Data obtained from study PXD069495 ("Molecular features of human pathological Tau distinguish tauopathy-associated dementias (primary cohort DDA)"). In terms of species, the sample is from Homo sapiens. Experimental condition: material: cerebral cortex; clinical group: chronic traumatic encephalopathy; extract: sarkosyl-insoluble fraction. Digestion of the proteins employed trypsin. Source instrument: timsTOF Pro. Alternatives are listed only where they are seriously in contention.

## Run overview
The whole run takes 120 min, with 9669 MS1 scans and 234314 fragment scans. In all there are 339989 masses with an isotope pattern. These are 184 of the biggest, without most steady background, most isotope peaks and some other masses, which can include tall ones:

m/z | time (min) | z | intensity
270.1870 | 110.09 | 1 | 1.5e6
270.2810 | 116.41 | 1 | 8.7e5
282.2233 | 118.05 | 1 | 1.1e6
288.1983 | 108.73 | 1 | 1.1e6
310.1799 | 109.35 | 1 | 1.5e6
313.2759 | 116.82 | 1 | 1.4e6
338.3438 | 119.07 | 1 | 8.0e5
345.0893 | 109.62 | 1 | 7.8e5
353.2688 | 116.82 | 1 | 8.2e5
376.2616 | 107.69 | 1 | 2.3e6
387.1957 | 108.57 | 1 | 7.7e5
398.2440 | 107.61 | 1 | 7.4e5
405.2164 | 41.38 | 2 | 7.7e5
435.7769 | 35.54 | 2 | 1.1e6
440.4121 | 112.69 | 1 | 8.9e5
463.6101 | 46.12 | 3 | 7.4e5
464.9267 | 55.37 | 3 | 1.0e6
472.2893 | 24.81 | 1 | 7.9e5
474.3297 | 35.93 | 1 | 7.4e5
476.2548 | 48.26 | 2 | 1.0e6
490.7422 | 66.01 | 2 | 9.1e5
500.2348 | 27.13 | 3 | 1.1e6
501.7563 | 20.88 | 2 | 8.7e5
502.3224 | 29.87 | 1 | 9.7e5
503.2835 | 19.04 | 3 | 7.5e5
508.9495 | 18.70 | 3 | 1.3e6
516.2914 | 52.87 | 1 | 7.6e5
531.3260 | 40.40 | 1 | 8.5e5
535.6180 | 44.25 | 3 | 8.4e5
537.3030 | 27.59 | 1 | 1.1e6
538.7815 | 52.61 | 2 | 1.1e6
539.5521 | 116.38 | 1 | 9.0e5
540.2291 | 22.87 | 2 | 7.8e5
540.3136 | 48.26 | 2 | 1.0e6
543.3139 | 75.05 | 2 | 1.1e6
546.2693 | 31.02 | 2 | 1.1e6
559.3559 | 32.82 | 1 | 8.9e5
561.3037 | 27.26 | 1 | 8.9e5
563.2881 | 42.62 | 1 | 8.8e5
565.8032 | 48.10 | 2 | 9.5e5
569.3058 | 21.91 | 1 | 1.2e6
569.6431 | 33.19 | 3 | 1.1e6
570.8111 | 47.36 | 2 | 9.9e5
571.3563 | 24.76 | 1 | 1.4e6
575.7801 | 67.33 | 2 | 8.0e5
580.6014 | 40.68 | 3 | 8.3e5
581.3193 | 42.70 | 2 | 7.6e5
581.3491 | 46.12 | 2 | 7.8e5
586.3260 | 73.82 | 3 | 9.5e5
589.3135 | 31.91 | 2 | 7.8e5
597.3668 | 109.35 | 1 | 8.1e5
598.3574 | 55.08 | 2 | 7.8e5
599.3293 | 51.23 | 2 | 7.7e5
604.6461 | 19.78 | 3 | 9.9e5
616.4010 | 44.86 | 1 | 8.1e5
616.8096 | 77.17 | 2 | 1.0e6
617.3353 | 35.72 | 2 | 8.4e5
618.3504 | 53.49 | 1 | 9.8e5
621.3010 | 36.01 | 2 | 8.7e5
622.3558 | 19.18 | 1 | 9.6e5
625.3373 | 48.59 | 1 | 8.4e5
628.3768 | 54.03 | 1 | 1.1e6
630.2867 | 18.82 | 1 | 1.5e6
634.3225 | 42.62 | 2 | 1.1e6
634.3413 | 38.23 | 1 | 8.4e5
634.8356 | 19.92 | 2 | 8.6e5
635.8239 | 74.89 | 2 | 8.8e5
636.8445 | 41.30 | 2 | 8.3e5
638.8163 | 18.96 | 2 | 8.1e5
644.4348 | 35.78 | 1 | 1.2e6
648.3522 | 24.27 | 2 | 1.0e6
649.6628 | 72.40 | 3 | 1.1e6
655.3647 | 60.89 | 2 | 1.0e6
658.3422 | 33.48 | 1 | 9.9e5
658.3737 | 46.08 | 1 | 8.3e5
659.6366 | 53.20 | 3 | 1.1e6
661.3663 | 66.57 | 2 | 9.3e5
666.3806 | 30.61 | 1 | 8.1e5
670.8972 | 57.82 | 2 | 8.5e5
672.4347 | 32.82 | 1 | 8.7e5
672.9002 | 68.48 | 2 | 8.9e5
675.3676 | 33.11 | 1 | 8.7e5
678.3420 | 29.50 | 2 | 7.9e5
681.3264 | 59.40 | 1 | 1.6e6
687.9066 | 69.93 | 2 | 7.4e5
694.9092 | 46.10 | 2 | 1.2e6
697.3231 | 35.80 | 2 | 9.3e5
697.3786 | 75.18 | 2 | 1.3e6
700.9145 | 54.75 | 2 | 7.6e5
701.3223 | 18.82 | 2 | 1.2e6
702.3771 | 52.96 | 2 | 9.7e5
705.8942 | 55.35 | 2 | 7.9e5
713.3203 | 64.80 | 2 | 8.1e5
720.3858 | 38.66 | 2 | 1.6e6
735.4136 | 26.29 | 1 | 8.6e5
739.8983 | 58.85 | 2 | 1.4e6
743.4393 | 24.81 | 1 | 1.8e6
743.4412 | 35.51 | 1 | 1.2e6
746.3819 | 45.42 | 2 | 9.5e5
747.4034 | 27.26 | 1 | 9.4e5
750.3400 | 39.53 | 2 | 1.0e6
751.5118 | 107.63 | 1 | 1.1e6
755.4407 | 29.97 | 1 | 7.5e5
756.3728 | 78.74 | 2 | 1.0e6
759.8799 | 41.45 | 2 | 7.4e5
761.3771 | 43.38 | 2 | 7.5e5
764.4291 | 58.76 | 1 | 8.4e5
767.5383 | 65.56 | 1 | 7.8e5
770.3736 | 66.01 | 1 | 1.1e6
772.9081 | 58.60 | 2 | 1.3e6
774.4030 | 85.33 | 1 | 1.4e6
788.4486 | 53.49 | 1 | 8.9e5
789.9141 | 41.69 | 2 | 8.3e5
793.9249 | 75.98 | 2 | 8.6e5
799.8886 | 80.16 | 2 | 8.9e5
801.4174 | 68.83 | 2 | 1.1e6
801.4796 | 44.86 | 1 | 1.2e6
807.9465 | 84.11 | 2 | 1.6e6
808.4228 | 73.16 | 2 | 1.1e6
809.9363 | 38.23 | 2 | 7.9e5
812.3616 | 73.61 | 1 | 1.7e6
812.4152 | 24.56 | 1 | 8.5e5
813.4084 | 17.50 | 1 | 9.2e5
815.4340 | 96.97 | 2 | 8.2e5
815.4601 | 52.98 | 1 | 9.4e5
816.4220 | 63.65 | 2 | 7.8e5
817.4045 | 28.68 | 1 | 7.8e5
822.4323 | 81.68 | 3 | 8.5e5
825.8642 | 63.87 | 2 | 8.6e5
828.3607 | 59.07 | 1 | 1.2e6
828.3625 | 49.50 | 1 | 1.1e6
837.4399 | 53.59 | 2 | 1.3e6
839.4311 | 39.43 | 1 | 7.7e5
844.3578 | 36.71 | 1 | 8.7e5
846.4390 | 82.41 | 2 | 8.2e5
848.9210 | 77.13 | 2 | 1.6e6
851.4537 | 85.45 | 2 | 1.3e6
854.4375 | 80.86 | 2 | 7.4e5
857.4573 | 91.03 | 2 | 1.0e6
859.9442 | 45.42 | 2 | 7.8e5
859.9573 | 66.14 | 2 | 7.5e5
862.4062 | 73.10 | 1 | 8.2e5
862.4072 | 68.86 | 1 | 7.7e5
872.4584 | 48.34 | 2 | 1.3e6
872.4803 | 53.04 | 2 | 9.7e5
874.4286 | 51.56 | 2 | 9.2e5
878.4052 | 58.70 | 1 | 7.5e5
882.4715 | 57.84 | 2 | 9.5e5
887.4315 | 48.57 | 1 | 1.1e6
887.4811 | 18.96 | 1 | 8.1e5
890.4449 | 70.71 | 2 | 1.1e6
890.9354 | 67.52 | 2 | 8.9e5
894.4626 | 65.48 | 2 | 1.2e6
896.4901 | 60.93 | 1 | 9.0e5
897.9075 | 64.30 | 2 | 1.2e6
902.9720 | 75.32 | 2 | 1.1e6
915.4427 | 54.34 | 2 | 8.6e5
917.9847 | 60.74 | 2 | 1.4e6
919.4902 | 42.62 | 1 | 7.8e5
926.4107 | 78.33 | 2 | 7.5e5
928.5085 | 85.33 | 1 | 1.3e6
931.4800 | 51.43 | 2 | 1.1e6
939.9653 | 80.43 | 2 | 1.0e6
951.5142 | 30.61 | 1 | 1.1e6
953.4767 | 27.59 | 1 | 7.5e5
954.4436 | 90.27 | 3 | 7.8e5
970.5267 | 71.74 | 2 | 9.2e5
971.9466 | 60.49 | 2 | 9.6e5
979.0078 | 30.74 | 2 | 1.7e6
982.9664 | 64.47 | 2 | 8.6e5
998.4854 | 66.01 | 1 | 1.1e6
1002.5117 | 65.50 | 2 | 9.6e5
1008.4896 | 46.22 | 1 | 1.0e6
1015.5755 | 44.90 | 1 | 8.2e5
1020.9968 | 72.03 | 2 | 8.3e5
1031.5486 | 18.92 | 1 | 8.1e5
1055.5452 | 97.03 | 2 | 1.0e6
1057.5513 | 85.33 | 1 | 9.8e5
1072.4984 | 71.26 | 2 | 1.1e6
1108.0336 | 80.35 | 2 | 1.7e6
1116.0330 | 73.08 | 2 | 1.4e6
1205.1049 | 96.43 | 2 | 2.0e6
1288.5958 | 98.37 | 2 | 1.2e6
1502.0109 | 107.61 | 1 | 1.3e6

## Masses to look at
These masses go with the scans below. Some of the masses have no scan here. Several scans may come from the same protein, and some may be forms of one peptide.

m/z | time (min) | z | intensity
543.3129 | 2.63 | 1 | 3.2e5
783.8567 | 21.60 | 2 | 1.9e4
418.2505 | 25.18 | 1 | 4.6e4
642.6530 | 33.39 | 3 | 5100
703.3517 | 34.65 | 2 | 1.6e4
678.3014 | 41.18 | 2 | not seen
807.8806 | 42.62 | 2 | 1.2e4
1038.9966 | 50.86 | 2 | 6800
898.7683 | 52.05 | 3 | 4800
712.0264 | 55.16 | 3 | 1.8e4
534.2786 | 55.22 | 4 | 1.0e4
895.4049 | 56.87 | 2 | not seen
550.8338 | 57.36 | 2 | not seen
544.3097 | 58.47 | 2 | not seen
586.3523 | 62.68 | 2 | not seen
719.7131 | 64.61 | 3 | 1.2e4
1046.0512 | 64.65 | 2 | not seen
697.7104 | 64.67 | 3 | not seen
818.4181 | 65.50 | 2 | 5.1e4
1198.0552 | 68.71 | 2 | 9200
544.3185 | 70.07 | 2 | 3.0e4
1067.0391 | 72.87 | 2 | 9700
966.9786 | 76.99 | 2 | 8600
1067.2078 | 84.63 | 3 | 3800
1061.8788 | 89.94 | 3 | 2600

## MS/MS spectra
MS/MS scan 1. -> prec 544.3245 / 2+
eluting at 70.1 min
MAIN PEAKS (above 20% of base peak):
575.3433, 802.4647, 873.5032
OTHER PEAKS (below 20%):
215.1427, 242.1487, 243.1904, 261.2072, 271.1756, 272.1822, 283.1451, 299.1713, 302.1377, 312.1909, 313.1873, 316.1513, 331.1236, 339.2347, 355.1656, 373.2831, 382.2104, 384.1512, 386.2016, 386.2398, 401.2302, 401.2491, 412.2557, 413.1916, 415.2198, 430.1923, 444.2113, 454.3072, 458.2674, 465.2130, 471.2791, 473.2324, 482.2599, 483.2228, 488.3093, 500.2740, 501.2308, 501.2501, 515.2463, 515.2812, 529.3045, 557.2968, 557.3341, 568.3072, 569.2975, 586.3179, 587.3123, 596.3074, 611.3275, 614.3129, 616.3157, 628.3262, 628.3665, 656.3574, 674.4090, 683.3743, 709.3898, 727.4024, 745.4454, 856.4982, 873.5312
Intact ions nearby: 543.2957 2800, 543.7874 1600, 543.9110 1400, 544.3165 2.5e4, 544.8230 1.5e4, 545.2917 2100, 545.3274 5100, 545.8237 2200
Candidate: TLAGAVSDLLK (prob. 99%)
Protein: Talin-2 (TLN2, Q9Y4G6)
Annotation:
215.1427,b2
242.1487,int LAG
299.1713,int AGAV
302.1377,int VSD
313.1873,int LAGA
316.1513,int SDL
373.2831,y3
415.2198,int VSDL
471.2791,y4-NH3
488.3093,y4
557.3341,y5-H2O
575.3433,y5
674.4090,y6
745.4454,y7
802.4647,y8
873.5032,y9

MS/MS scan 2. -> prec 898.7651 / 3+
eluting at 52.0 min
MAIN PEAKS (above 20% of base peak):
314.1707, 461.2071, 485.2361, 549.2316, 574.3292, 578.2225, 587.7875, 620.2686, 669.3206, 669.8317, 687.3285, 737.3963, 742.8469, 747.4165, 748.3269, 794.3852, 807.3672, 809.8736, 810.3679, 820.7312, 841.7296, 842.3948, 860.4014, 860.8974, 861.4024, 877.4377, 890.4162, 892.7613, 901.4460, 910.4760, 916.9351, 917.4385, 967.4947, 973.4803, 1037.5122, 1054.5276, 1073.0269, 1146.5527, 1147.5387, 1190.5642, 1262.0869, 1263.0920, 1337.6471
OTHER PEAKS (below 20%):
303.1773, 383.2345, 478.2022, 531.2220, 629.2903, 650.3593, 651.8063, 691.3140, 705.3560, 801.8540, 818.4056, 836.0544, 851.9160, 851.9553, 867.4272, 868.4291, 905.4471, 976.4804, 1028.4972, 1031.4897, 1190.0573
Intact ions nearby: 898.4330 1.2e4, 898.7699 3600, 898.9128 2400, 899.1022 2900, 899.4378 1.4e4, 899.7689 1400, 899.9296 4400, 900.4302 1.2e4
Candidate: AVGSSM[Oxidation]AQLLTC[Propionamide]AAQGNEHYTGVAAR isolated at M+1 (prob. 99%)
Protein: Talin-2 (TLN2, Q9Y4G6)
Annotation:
485.2361,b6-CH4SO
531.2220,b6-H2O
549.2316,b6
574.3292,y6
587.7875,y11^2+
620.2686,b7
651.8063,y12^2+
687.3285,y13^2+
737.3963,y7
748.3269,b8
809.8736,y15^2+
810.3679,y15^2+ 13C
841.7296,y24^3+
860.4014,y16^2+
860.8974,y16^2+ 13C
861.4024,b9
892.7613,p-NH3^3+
916.9351,y17^2+
917.4385,y17^2+ 13C
973.4803,y18^2+
1028.4972,y19-H2O^2+
1037.5122,y19^2+
1073.0269,y20^2+
1146.5527,y21^2+
1190.0573,y22^2+
1190.5642,y22^2+ 13C
1262.0869,y24^2+

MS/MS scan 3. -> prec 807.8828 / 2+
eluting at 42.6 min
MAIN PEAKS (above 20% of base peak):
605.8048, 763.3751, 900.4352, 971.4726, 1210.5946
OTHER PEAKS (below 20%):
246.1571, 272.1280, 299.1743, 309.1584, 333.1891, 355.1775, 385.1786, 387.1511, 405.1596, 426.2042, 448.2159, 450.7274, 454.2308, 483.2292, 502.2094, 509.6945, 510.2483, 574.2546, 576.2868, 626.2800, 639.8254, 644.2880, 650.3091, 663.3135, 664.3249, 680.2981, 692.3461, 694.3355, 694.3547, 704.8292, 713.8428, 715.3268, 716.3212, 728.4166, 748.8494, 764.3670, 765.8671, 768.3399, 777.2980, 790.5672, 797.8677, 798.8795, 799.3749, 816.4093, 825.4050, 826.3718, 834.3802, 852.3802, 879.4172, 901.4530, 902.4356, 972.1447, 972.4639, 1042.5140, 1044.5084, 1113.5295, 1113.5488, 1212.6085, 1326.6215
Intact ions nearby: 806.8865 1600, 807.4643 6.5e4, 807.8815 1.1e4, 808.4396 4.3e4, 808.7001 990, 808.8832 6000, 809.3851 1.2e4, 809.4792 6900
Candidate: STTDPAAAHAMLDSAR (prob. 99%)
Protein: Talin-2 (TLN2, Q9Y4G6)
Annotation:
246.1571,y2
272.1280,b3-H2O
333.1891,y3
387.1511,b4-H2O
405.1596,b4
448.2159,y4
450.7274,y8^2+
502.2094,b5
605.8048,y12^2+
626.2800,b7-H2O
644.2880,b7
663.3135,y13^2+
692.3461,y6
704.8292,y14-H2O^2+
713.8428,y14^2+
715.3268,b8
763.3751,y7
764.3670,y15^2+
798.8795,p-H2O^2+
799.3749,p-NH3^2+
834.3802,b9-H2O
852.3802,b9
900.4352,y8
971.4726,y9
1042.5140,y10
1113.5488,y11
1210.5946,y12

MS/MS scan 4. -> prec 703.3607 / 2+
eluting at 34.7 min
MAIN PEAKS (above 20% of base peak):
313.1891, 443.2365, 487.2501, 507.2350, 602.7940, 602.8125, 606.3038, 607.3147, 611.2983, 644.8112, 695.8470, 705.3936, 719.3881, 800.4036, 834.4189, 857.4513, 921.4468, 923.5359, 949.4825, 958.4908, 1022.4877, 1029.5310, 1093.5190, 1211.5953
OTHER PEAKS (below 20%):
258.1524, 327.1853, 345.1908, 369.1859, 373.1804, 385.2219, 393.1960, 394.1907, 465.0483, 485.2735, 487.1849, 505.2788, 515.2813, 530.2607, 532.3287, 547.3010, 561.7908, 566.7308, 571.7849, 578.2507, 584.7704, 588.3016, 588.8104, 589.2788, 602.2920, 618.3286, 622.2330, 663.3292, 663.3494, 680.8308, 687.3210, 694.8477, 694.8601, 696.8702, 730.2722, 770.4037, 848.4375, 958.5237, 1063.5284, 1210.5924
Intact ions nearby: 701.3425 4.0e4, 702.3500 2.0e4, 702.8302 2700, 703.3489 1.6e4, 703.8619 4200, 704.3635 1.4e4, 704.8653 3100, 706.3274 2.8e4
Candidate: LAQATSDLVNAM[Oxidation]R (prob. 99%)
Protein: Talin-2 (TLN2, Q9Y4G6)
Annotation:
313.1891,b3
393.1960,y3
443.2365,y4-CH4SO
485.2735,b5
507.2350,y4
589.2788,y5-NH3
602.2920,y11-H2O^2+
602.7940,y11-NH3^2+
606.3038,y5
611.2983,y11^2+
687.3210,b7
694.8477,p-NH3^2+
719.3881,y6
800.4036,b8
834.4189,y7
857.4513,y8-CH4SO
921.4468,y8
958.4908,y9-CH4SO
1022.4877,y9
1029.5310,y10-CH4SO
1093.5190,y10

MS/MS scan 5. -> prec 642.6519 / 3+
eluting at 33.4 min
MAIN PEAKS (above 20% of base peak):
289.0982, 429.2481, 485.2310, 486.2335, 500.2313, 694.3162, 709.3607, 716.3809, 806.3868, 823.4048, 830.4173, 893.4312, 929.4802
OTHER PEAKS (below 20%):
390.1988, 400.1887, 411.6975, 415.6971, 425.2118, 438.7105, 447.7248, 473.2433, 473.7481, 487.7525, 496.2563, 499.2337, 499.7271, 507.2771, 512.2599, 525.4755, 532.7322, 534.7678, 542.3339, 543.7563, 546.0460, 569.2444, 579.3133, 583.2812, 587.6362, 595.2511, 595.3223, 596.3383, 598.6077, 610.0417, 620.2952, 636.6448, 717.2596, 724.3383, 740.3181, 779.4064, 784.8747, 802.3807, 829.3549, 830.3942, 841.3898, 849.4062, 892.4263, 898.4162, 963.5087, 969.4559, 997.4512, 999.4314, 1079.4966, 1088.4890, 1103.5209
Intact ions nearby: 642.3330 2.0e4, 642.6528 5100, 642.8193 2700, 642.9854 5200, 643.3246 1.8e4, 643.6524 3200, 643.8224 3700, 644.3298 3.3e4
Candidate: AVSHSLNNC[Propionamide]VNC[Propionamide]LPGQK (prob. 99%)
Protein: Talin-2 (TLN2, Q9Y4G6)
Annotation:
289.0982,int NC[Propionamide]
425.2118,int SHSL
429.2481,y4
499.2337,b9^2+
542.3339,y5
543.7563,y9-NH3^2+
595.3223,b6
636.6448,p-H2O^3+
709.3607,b7
716.3809,y6
806.3868,b8-NH3
823.4048,b8
830.4173,y7
929.4802,y8
969.4559,a9
997.4512,b9
1079.4966,b10-NH3
1103.5209,y9

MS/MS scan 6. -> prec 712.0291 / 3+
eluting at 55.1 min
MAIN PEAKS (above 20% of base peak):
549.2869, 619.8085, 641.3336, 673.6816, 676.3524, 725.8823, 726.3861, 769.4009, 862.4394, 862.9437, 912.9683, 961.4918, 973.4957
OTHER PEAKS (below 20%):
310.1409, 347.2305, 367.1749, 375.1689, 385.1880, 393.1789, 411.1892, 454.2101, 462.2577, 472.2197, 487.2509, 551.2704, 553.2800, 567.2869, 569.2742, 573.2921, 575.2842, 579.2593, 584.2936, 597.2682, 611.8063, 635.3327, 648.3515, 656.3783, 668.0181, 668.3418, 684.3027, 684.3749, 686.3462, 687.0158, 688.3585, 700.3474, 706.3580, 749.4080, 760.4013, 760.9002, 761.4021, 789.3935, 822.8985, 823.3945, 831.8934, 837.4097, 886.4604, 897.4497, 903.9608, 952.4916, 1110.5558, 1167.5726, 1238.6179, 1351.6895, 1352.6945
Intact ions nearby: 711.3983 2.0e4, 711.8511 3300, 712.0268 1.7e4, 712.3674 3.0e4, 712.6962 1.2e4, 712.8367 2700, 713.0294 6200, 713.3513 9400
Candidate: DPPTWSVLAGHSHTVSDSIK (prob. 99%)
Protein: Talin-2 (TLN2, Q9Y4G6)
Annotation:
310.1409,b3
347.2305,y3
367.1749,int PTW-H2O
375.1689,int TWS
385.1880,int PTW
393.1789,b4-H2O
411.1892,b4
462.2577,y4
472.2197,int PTWS
487.2509,y9^2+
549.2869,y5
569.2742,a5
575.2842,y11-H2O^2+
579.2593,b5-H2O
584.2936,y11^2+
597.2682,b5
619.8085,y12^2+
641.3336,y18^3+
648.3515,y6
668.3418,int PPTWSV
673.6816,y19^3+
676.3524,y13^2+
684.3027,b6
684.3749,int PTWSVL
706.3580,p-NH3^3+
725.8823,y14^2+
726.3861,y14^2+ 13C
749.4080,y7
760.4013,y15-H2O^2+
760.9002,y15-NH3^2+
761.4021,y15-NH3^2+ 13C
769.4009,y15^2+
862.4394,y16^2+
862.9437,y16^2+ 13C
886.4604,y8
903.9608,y17-H2O^2+
912.9683,y17^2+
952.4916,y18-H2O^2+
961.4918,y18^2+
973.4957,y9
1110.5558,y10
1167.5726,y11
1238.6179,y12
1351.6895,y13
1352.6945,y13 13C

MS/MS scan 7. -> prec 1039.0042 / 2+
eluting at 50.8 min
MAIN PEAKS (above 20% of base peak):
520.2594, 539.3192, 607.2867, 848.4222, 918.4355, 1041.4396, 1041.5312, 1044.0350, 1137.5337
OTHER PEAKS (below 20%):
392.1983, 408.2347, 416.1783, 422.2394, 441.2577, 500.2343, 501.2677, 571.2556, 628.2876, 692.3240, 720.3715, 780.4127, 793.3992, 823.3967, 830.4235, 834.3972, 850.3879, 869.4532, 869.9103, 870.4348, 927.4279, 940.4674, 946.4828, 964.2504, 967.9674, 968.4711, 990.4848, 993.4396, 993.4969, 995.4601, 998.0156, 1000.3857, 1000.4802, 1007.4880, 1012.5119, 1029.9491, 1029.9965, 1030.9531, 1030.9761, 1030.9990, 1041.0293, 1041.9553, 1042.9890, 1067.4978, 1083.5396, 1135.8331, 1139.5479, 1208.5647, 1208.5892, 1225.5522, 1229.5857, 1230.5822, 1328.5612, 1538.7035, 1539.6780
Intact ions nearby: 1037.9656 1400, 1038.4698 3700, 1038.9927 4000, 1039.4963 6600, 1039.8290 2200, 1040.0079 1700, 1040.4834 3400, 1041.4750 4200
Candidate: AAVPTVSDQAAAM[Oxidation]QLSQC[Propionamide]AK (prob. 99%)
Protein: Talin-2 (TLN2, Q9Y4G6)
Annotation:
392.1983,y3
422.2394,b5-H2O
500.2343,int PTVSD
520.2594,y4
539.3192,b6
607.2867,y5
720.3715,y6
830.4235,y7-H2O
848.4222,y7
869.4532,b9
869.9103,y16^2+
918.4355,y17^2+
940.4674,b10
967.9674,y18^2+
968.4711,y18^2+ 13C
993.4969,b11-H2O
995.4601,y8
1029.9965,p-H2O^2+
1137.5337,y10
1208.5647,y11
1229.5857,b13
1230.5822,b13 13C
1538.7035,y14

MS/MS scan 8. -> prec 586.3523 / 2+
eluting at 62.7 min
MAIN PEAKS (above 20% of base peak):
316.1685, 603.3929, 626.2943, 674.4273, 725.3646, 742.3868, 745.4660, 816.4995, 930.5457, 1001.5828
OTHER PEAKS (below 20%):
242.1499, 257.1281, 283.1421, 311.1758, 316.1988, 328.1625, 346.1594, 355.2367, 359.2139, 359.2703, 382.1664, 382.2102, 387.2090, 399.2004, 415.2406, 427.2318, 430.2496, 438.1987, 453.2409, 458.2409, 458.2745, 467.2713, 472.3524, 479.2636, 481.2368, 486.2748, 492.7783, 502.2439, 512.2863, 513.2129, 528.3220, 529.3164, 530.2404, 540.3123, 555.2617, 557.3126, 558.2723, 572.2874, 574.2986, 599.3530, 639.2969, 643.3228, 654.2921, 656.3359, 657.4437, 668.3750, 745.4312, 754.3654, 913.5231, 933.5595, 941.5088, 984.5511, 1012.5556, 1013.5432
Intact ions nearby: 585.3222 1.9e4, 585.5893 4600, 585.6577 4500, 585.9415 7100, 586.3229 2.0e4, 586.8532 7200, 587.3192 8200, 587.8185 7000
Candidate: AVANAAAMLVLK (prob. 99%)
Protein: Talin-2 (TLN2, Q9Y4G6)
Annotation:
242.1499,b3
316.1685,int AML
328.1625,int ANAA
359.2703,y3
387.2090,int AAML
415.2406,int AMLV
427.2318,b5
472.3524,y4
481.2368,b6-NH3
492.7783,y10-NH3^2+
603.3929,y5
674.4273,y6
745.4660,y7
816.4995,y8
913.5231,y9-NH3
930.5457,y9
984.5511,y10-NH3
1001.5828,y10

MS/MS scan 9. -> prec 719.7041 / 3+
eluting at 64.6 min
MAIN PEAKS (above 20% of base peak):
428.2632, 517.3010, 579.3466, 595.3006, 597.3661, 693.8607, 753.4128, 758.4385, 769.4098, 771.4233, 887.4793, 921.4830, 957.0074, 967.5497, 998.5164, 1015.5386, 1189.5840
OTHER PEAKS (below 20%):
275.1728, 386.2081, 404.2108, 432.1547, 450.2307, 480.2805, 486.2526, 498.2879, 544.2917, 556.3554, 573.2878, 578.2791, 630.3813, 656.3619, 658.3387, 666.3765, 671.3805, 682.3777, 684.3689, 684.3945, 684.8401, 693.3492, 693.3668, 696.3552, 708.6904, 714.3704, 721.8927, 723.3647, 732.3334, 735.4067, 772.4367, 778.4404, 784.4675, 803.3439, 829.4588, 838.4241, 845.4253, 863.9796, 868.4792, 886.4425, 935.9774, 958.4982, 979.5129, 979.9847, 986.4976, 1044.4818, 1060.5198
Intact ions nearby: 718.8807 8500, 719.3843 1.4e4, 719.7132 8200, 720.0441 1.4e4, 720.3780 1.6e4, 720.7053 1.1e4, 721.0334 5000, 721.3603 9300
Candidate: VVSPTISSPVC[Propionamide]QEQLIEAGK isolated at M+1 (prob. 90%)
Protein: Talin-2 (TLN2, Q9Y4G6)
Annotation:
275.1728,y3
386.2081,y4-H2O
404.2108,y4
432.1547,int C[Propionamide]QE
517.3010,y5
579.3466,b6-H2O
595.3006,y10^2+
597.3661,b6
630.3813,y6
666.3765,b7-H2O
684.3945,b7
684.8401,y12-NH3^2+
693.3668,y12^2+
753.4128,b8-H2O
758.4385,y7
771.4233,b8
868.4792,b9
887.4793,y8
935.9774,y17^2+
967.5497,b10
979.5129,y18^2+
998.5164,y9-NH3
1015.5386,y9
1189.5840,y10

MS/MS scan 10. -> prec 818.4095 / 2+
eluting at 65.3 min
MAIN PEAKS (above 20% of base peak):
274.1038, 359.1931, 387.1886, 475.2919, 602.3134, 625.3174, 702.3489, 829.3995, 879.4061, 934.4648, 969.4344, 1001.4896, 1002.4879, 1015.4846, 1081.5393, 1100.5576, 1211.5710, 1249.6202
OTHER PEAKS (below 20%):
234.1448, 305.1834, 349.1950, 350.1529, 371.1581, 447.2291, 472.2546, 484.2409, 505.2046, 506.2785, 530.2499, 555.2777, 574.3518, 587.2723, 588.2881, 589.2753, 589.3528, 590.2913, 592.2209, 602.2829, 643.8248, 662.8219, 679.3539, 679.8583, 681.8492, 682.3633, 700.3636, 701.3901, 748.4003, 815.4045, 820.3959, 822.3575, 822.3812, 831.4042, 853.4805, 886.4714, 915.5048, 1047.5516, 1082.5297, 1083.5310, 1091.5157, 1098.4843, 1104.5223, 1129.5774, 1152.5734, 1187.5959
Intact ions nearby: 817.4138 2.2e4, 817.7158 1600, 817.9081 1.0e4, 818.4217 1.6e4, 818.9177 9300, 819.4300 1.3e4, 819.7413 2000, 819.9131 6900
Candidate: TGDLPAFGEC[Propionamide]VGIASK (prob. 99%)
Protein: Talin-2 (TLN2, Q9Y4G6)
Annotation:
234.1448,y2
274.1038,b3
305.1834,y3
359.1931,a4
387.1886,b4
475.2919,y5
484.2409,b5
555.2777,b6
574.3518,y6
625.3174,y12^2+
681.8492,y13^2+
702.3489,b7
748.4003,y7
934.4648,y9
1081.5393,y10
1152.5734,y11
1249.6202,y12
Likely co-fragmented peptide: GFNEGLWEIDNNPK [z=2] - y4 472.2546, b5 505.2046, y6 700.3636, y8 1015.4846

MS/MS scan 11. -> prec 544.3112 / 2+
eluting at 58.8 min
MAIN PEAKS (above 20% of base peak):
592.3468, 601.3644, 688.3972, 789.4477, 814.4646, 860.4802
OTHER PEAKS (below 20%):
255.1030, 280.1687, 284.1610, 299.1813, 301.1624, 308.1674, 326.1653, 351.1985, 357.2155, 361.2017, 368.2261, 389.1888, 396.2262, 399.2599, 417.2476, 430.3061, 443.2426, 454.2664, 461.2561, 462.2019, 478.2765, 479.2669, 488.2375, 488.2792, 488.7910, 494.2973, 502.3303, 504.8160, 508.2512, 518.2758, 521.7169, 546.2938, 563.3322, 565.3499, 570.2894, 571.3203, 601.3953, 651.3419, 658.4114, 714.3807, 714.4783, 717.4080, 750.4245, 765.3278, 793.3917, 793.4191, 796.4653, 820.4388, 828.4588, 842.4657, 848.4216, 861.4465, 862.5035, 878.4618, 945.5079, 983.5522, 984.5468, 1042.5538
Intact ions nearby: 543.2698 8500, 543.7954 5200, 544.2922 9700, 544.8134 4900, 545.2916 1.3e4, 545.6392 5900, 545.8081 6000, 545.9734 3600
Candidate: NLATSLAELR (prob. 99%)
Protein: Talin-2 (TLN2, Q9Y4G6)
Annotation:
417.2476,y3
478.2765,y9-H2O^2+
488.2792,y4
601.3644,y5
688.3972,y6
789.4477,y7
842.4657,y8-H2O
860.4802,y8

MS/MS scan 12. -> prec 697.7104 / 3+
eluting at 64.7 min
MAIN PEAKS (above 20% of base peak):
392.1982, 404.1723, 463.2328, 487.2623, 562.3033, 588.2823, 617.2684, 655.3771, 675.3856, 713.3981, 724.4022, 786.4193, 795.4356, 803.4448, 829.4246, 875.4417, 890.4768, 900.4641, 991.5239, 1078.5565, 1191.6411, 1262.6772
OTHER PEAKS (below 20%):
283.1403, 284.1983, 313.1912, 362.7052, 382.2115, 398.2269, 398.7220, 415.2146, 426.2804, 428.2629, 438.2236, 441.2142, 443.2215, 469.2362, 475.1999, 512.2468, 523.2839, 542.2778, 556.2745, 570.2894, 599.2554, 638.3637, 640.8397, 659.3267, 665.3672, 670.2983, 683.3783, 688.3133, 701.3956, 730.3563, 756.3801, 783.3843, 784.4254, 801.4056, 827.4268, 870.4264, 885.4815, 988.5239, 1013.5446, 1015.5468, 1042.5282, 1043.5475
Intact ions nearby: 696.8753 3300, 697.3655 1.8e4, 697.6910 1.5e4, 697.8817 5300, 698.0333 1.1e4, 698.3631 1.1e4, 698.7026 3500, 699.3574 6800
Candidate: VIAAATQC[Propionamide]ALSTSQLVAC[Propionamide]AK (prob. 99%)
Protein: Talin-2 (TLN2, Q9Y4G6)
Annotation:
284.1983,b3
392.1982,y3
463.2328,y4
475.1999,int ATQC[Propionamide]
487.2623,y9-H2O^2+
562.3033,y5
655.3771,b7
675.3856,y6
786.4193,y7-NH3
803.4448,y7
829.4246,b8
890.4768,y8
900.4641,b9
991.5239,y9
1013.5446,b10
1078.5565,y10
1191.6411,y11
1262.6772,y12

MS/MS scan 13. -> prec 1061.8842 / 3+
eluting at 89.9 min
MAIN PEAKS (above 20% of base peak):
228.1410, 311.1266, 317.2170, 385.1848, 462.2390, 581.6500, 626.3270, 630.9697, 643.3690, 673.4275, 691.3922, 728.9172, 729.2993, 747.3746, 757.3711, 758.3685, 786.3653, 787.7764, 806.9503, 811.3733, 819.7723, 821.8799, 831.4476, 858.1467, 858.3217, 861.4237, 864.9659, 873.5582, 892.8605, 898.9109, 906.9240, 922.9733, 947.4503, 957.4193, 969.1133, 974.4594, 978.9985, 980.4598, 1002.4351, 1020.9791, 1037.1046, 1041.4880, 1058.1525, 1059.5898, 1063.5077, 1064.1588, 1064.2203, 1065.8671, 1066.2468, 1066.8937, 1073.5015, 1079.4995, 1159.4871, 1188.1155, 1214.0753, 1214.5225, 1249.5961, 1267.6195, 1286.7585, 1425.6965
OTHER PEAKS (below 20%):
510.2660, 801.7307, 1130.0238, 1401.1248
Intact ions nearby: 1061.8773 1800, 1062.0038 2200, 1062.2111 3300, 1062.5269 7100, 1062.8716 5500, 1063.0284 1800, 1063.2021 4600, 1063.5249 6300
Candidate: ANQAIQMAC[Propionamide]QNLVDPGSSPSQVLSAATIVAK (prob. 60%)
Protein: Talin-2 (TLN2, Q9Y4G6), if the peptide is right
Annotation:
317.2170,y3
385.1848,b4
626.3270,b6
673.4275,y7
757.3711,b7
806.9503,y17^2+
811.3733,b8-NH3
974.4594,a9
1002.4351,b9

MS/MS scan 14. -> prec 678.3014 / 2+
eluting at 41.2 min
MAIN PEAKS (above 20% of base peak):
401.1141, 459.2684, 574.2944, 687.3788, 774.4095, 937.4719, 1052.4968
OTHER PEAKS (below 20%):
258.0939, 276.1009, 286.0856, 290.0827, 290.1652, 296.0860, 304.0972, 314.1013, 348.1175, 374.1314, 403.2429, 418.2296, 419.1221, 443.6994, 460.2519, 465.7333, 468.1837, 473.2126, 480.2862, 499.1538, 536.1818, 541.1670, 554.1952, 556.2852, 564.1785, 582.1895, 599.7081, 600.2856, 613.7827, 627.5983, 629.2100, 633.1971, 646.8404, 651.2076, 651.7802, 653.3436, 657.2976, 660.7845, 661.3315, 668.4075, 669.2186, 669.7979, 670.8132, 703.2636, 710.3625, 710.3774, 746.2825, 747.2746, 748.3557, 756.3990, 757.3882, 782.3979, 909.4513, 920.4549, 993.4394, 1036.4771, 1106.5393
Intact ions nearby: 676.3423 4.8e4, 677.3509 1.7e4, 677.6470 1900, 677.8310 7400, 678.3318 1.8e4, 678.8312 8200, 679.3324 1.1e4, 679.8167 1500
Candidate: EC[Propionamide]DYSIDGINR (prob. 99%)
Protein: Talin-2 (TLN2, Q9Y4G6)
Annotation:
276.1009,a2
286.0856,b2-H2O
290.0827,int C[Propionamide]D
304.0972,b2
401.1141,b3-H2O
419.1221,b3
459.2684,y4
554.1952,a4
556.2852,y5-H2O
564.1785,b4-H2O
574.2944,y5
582.1895,b4
613.7827,y10^2+
651.2076,b5-H2O
669.2186,b5
687.3788,y6
756.3990,y7-H2O
757.3882,y7-NH3
774.4095,y7
920.4549,y8-NH3
937.4719,y8
1052.4968,y9

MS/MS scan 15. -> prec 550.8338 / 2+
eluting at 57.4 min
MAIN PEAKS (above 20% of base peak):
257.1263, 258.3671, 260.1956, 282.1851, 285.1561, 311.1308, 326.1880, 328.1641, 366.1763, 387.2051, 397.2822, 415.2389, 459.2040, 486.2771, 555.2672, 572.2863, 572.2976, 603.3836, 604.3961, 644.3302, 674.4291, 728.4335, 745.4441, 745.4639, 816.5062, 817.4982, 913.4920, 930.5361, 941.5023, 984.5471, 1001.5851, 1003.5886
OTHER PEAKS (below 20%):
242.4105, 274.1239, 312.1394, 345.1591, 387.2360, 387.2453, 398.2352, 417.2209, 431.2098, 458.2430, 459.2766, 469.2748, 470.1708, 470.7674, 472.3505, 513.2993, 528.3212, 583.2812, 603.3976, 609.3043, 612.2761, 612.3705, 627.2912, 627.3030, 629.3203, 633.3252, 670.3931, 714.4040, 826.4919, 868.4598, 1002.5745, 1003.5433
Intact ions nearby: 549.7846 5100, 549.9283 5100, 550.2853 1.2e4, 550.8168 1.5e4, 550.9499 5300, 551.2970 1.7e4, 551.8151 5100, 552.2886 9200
Relative to scan 8, the neutral mass is about 71.04 Da lighter. The peaks in common include that scan's y4, y5, y6, y7, y8, y9 and y10.
Candidate: VANAAAMLVLK (prob. 99%)
Protein: Talin-2 (TLN2, Q9Y4G6)
Annotation:
257.1263,int ANA
260.1956,y2
274.1239,int AAM
285.1561,b3
328.1641,int ANAA
345.1591,int AAAM
387.2051,int AAML
415.2389,int AMLV
472.3505,y4
603.3836,y5
612.2761,b7-NH3
674.4291,y6
728.4335,y7-NH3
745.4639,y7
816.5062,y8
930.5361,y9
984.5471,y10-NH3
1001.5851,y10

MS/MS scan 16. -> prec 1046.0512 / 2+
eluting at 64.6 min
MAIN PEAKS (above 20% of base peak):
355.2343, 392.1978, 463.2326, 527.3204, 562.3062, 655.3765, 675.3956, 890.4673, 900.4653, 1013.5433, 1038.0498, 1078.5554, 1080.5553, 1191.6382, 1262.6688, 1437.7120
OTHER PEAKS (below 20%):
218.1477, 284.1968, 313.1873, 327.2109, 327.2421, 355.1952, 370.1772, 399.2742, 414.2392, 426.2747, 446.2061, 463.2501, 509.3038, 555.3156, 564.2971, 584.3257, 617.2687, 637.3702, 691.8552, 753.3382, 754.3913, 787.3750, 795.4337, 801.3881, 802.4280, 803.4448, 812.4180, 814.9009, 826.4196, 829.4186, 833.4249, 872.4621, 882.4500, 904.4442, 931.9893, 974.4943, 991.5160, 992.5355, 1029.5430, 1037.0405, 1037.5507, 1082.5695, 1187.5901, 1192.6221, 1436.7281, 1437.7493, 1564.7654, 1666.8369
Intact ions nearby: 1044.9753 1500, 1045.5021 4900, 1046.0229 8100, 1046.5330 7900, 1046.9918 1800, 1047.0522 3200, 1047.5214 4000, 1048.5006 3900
Same neutral mass as scan 12, in a different charge state and at about the same time. Recurring here: scan 12's y5, y6, y7, y8, y9, y10, y11 and y12.
Candidate: VIAAATQC[Propionamide]ALSTSQLVAC[Propionamide]AK (prob. 99%)
Protein: Talin-2 (TLN2, Q9Y4G6)
Annotation:
218.1477,y2
284.1968,b3
355.2343,b4
392.1978,y3
426.2747,b5
446.2061,y4-NH3
463.2326,y4
509.3038,b6-H2O
527.3204,b6
562.3062,y5
637.3702,b7-H2O
655.3765,b7
675.3956,y6
803.4448,y7
829.4186,b8
833.4249,y15^2+
872.4621,y8-H2O
882.4500,b9-H2O
890.4673,y8
900.4653,b9
904.4442,y17^2+
974.4943,y9-NH3
991.5160,y9
1013.5433,b10
1037.0405,p-H2O^2+
1037.5507,p-NH3^2+
1078.5554,y10
1082.5695,b11-H2O
1191.6382,y11
1262.6688,y12
1436.7281,y13
1564.7654,y14

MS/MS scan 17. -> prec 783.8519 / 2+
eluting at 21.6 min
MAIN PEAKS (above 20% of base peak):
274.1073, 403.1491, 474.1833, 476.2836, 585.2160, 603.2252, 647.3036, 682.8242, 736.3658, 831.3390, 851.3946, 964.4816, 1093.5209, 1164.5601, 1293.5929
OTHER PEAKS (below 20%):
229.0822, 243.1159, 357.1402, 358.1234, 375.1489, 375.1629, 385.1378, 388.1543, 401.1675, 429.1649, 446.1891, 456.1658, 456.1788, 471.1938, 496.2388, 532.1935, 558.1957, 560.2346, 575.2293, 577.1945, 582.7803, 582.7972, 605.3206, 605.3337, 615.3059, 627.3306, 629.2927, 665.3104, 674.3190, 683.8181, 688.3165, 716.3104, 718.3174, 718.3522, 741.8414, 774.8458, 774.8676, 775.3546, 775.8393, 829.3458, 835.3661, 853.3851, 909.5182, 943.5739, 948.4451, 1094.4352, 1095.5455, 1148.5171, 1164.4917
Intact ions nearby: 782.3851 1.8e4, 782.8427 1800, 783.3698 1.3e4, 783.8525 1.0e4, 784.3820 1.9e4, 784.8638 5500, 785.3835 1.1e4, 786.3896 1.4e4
Candidate: SDAEAEIDMENSKK (prob. 99%)
Protein: Talin-2 (TLN2, Q9Y4G6)
Annotation:
274.1073,b3
375.1489,a4
385.1378,b4-H2O
401.1675,int AEAE
403.1491,b4
446.1891,a5
456.1788,b5-H2O
474.1833,b5
476.2836,y4
575.2293,a6
582.7803,y10^2+
585.2160,b6-H2O
603.2252,b6
605.3206,y5
647.3036,y11^2+
682.8242,y12^2+
688.3165,a7
716.3104,b7
718.3522,y6-H2O
736.3658,y6
774.8458,p-H2O^2+
831.3390,b8
851.3946,y7
964.4816,y8
1093.5209,y9
1164.5601,y10
1293.5929,y11

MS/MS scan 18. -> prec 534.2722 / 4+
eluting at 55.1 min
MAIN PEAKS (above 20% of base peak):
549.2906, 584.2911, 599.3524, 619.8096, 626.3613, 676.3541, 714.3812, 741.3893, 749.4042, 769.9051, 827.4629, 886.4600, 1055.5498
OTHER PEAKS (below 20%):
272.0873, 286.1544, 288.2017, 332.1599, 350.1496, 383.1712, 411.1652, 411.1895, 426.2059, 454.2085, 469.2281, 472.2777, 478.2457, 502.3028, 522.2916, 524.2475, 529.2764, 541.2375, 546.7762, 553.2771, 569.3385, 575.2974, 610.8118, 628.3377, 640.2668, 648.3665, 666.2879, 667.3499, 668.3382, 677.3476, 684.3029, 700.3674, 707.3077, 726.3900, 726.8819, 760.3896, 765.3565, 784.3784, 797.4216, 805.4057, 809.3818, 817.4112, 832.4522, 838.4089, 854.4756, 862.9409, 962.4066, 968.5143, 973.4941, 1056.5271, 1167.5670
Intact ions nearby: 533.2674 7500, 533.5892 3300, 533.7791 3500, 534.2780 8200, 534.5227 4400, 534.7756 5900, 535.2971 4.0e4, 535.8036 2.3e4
Same neutral mass as scan 6, at another charge and at about the same time. Recurring here: that scan's y6, y7, y8, y9, y11, y11^2+, y12^2+ and y13^2+.
Candidate: DPPTWSVLAGHSHTVSDSIK (prob. 99%)
Protein: Talin-2 (TLN2, Q9Y4G6)
Annotation:
411.1895,b4
478.2457,y9-H2O^2+
546.7762,y10-H2O^2+
549.2906,y5
575.2974,y16^3+
584.2911,y11^2+
610.8118,y12-H2O^2+
619.8096,y12^2+
648.3665,y6
666.2879,b6-H2O
667.3499,y13-H2O^2+
668.3382,int PPTWSV
676.3541,y13^2+
684.3029,b6
749.4042,y7
760.3896,y15-H2O^2+
765.3565,b7-H2O
784.3784,b15-H2O^2+
886.4600,y8
973.4941,y9
1167.5670,y11
Likely co-fragmented peptide: VWYVSNIDGTHIAK [z=3] - b2 286.1544, y5 569.3385, y6 626.3613, y7 741.3893, y8 854.4756, y9 968.5143, y10 1055.5498

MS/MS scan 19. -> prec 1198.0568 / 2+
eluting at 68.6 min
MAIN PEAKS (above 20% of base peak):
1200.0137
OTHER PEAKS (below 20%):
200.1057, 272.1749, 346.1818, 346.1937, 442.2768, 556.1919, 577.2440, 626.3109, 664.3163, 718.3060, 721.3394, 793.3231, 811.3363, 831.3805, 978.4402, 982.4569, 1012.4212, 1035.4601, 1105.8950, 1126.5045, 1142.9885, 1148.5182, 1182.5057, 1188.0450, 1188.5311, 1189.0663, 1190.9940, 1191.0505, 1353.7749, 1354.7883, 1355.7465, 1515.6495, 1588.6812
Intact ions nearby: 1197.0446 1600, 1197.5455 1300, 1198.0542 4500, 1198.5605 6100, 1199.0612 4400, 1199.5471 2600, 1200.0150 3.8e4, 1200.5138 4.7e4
Candidate: VPEAQTGQASDYGLFLSDEDPR (prob. 90%)
Protein: Talin-2 (TLN2, Q9Y4G6)
Annotation:
272.1749,y2
626.3109,b6
718.3060,y6
831.3805,y7
978.4402,y8
1035.4601,y19^2+
1148.5182,y21^2+
1189.0663,p-H2O^2+

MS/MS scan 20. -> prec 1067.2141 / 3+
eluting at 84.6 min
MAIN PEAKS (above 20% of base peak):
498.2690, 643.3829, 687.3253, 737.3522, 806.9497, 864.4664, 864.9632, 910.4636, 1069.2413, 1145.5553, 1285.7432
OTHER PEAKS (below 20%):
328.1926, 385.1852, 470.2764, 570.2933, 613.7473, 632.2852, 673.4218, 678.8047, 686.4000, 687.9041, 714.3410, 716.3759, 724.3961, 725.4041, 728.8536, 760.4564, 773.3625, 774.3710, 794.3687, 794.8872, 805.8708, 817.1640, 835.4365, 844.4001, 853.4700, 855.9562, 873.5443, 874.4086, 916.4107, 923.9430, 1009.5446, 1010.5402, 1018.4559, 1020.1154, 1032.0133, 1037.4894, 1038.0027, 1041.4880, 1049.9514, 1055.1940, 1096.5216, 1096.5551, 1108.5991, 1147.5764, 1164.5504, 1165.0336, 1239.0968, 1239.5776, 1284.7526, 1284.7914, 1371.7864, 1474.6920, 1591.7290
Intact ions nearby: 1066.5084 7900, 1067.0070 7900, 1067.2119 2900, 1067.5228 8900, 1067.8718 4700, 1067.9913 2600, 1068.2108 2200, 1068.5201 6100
Candidate: ANQAIQM[Oxidation]AC[Propionamide]QNLVDPGSSPSQVLSAATIVAK (prob. 90%)
Protein: Talin-2 (TLN2, Q9Y4G6)
Annotation:
385.1852,b4
470.2764,a5
498.2690,b5
673.4218,y7
686.4000,y14^2+
760.4564,y8
773.3625,b7
806.9497,y17^2+
844.4001,b8
855.9562,y18-NH3^2+
864.4664,y18^2+
864.9632,y18^2+ 13C
873.5443,y9
1018.4559,b9
1284.7526,y13
1371.7864,y14

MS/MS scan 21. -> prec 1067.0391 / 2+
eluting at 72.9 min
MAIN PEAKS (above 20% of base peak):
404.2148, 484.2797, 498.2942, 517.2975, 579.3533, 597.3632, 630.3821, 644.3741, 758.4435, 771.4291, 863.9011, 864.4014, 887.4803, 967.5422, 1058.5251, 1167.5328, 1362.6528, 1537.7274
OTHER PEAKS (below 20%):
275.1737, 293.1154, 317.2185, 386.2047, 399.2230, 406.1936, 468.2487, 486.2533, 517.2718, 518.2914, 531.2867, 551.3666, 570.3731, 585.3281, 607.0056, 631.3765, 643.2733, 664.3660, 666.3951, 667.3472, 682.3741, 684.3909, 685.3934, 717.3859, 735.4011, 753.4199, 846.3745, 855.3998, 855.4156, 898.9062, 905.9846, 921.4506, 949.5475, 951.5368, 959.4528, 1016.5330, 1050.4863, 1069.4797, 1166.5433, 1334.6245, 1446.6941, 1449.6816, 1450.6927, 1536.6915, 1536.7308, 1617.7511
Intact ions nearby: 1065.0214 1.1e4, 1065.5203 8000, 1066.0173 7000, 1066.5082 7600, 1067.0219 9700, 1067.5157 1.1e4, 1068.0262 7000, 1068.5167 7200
Candidate: VVSPTISSPVC[Trioxidation]QEQLIEAGK (prob. 90%)
Protein: Talin-2 (TLN2, Q9Y4G6)
Annotation:
275.1737,y3
386.2047,y4-H2O
399.2230,int SPTI
404.2148,y4
484.2797,b5
486.2533,int PTISS
517.2975,y5
579.3533,b6-H2O
597.3632,b6
630.3821,y6
666.3951,b7-H2O
684.3909,b7
753.4199,b8-H2O
758.4435,y7
771.4291,b8
887.4803,y8
949.5475,b10-H2O
959.4528,y18-NH3^2+
967.5422,b10
1058.5251,p-NH3^2+
1166.5433,y10
1362.6528,y12
1449.6816,y13
1450.6927,y13 13C
1536.7308,y14

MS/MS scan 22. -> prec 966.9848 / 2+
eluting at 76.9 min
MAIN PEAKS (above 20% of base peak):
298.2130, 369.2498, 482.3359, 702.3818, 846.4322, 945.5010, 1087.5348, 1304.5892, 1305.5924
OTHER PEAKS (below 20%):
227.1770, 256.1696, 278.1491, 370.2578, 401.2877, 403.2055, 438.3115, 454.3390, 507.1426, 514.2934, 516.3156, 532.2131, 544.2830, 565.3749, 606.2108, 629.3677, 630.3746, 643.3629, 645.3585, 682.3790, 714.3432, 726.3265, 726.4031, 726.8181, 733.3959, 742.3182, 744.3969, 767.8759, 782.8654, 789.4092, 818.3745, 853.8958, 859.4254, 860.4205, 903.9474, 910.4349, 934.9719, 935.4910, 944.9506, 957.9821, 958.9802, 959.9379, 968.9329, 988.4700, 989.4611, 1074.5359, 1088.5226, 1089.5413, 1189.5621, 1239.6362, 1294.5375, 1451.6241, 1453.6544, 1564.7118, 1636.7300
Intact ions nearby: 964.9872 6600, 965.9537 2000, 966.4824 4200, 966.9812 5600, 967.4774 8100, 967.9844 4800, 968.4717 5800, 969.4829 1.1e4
Candidate: LLAALM[Oxidation]DDEVGSGEDLLR (prob. 99%)
Protein: Talin-2 (TLN2, Q9Y4G6)
Annotation:
227.1770,b2
298.2130,b3
369.2498,b4
401.2877,y3
454.3390,a5
482.3359,b5
507.1426,int M[Oxidation]DDE
516.3156,y4
565.3749,b6-CH4SO
629.3677,b6
645.3585,y5
702.3818,y6
726.3265,y13^2+
744.3969,b7
782.8654,y14^2+
789.4092,y7
818.3745,y15^2+
846.4322,y8
853.8958,y16^2+
859.4254,b8
910.4349,y17^2+
945.5010,y9
957.9821,p-H2O^2+
988.4700,b9
1074.5359,y10
1087.5348,b10
1189.5621,y11
1304.5892,y12
1305.5924,y12 13C
1451.6241,y13
1564.7118,y14

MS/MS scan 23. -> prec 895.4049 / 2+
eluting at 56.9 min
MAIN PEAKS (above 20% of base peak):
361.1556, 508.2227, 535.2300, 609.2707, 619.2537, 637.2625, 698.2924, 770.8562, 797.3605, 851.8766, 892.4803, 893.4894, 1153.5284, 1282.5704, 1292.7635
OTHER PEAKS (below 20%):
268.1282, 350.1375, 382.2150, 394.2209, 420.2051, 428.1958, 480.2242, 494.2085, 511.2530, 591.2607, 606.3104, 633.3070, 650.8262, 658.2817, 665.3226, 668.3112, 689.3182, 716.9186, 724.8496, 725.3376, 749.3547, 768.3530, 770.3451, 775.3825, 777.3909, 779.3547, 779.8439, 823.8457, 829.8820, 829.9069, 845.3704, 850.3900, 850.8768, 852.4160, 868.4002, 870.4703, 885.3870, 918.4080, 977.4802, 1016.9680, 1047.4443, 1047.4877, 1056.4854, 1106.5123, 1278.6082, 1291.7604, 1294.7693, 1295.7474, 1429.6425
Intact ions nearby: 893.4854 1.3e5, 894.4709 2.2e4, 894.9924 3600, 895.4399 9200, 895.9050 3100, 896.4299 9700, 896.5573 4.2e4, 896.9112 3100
Candidate: TMQFEPSTAVYDAC[Propionamide]R (prob. 99%)
Protein: Talin-2 (TLN2, Q9Y4G6)
Annotation:
350.1375,int YDA
361.1556,b3
420.2051,y3
480.2242,a4
508.2227,b4
535.2300,y4
609.2707,a5
619.2537,b5-H2O
637.2625,b5
698.2924,y5
770.3451,y13-H2O^2+
779.3547,y13^2+
797.3605,y6
850.3900,y7-H2O
868.4002,y7
1056.4854,y9
1153.5284,y10
1282.5704,y11
1429.6425,y12

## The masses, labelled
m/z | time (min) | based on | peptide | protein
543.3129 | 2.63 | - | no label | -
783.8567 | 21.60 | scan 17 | SDAEAEIDMENSKK | TLN2
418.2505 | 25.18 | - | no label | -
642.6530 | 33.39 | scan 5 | AVSHSLNNC[Propionamide]VNC[Propionamide]LPGQK | TLN2
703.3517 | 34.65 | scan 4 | LAQATSDLVNAM[Oxidation]R | TLN2
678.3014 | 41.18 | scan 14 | EC[Propionamide]DYSIDGINR | TLN2
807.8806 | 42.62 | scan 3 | STTDPAAAHAMLDSAR | TLN2
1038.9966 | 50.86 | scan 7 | AAVPTVSDQAAAM[Oxidation]QLSQC[Propionamide]AK | TLN2
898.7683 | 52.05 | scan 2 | AVGSSM[Oxidation]AQLLTC[Propionamide]AAQGNEHYTGVAAR isolated at M+1 | TLN2
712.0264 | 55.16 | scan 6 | DPPTWSVLAGHSHTVSDSIK | TLN2
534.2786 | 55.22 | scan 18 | DPPTWSVLAGHSHTVSDSIK | TLN2
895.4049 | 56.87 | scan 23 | TMQFEPSTAVYDAC[Propionamide]R | TLN2
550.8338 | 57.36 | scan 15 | VANAAAMLVLK | TLN2
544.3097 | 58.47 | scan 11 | NLATSLAELR | TLN2
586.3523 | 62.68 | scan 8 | AVANAAAMLVLK | TLN2
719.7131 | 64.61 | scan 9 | VVSPTISSPVC[Propionamide]QEQLIEAGK isolated at M+1 | TLN2
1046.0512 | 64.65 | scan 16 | VIAAATQC[Propionamide]ALSTSQLVAC[Propionamide]AK | TLN2
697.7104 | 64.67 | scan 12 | VIAAATQC[Propionamide]ALSTSQLVAC[Propionamide]AK | TLN2
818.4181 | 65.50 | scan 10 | TGDLPAFGEC[Propionamide]VGIASK | TLN2
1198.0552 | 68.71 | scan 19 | VPEAQTGQASDYGLFLSDEDPR | TLN2
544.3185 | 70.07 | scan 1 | TLAGAVSDLLK | TLN2
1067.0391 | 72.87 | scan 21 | VVSPTISSPVC[Trioxidation]QEQLIEAGK | TLN2
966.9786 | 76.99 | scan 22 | LLAALM[Oxidation]DDEVGSGEDLLR | TLN2
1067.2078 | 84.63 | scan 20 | ANQAIQM[Oxidation]AC[Propionamide]QNLVDPGSSPSQVLSAATIVAK | TLN2
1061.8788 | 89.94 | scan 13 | ANQAIQMAC[Propionamide]QNLVDPGSSPSQVLSAATIVAK (uncertain) | TLN2, if the peptide is right

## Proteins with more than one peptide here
- Scans 1, 2, 3, 4, 5, 6, 7, 8, 9, 10, 11, 12, 14, 15, 16, 17, 18, 19, 20, 21, 22 and 23: 19 peptides of Talin-2 (TLN2, Q9Y4G6). These scans cover residues 18-32, 38-59, 596-613, 617-627, 677-688, 705-744, 832-858, 1008-1037, 1099-1124, 1143-1158, 1193-1209, 1418-1433, 1472-1502, 1628-1647 and 1662-1672 of its 2542 residues. Scan 13 may belong here too.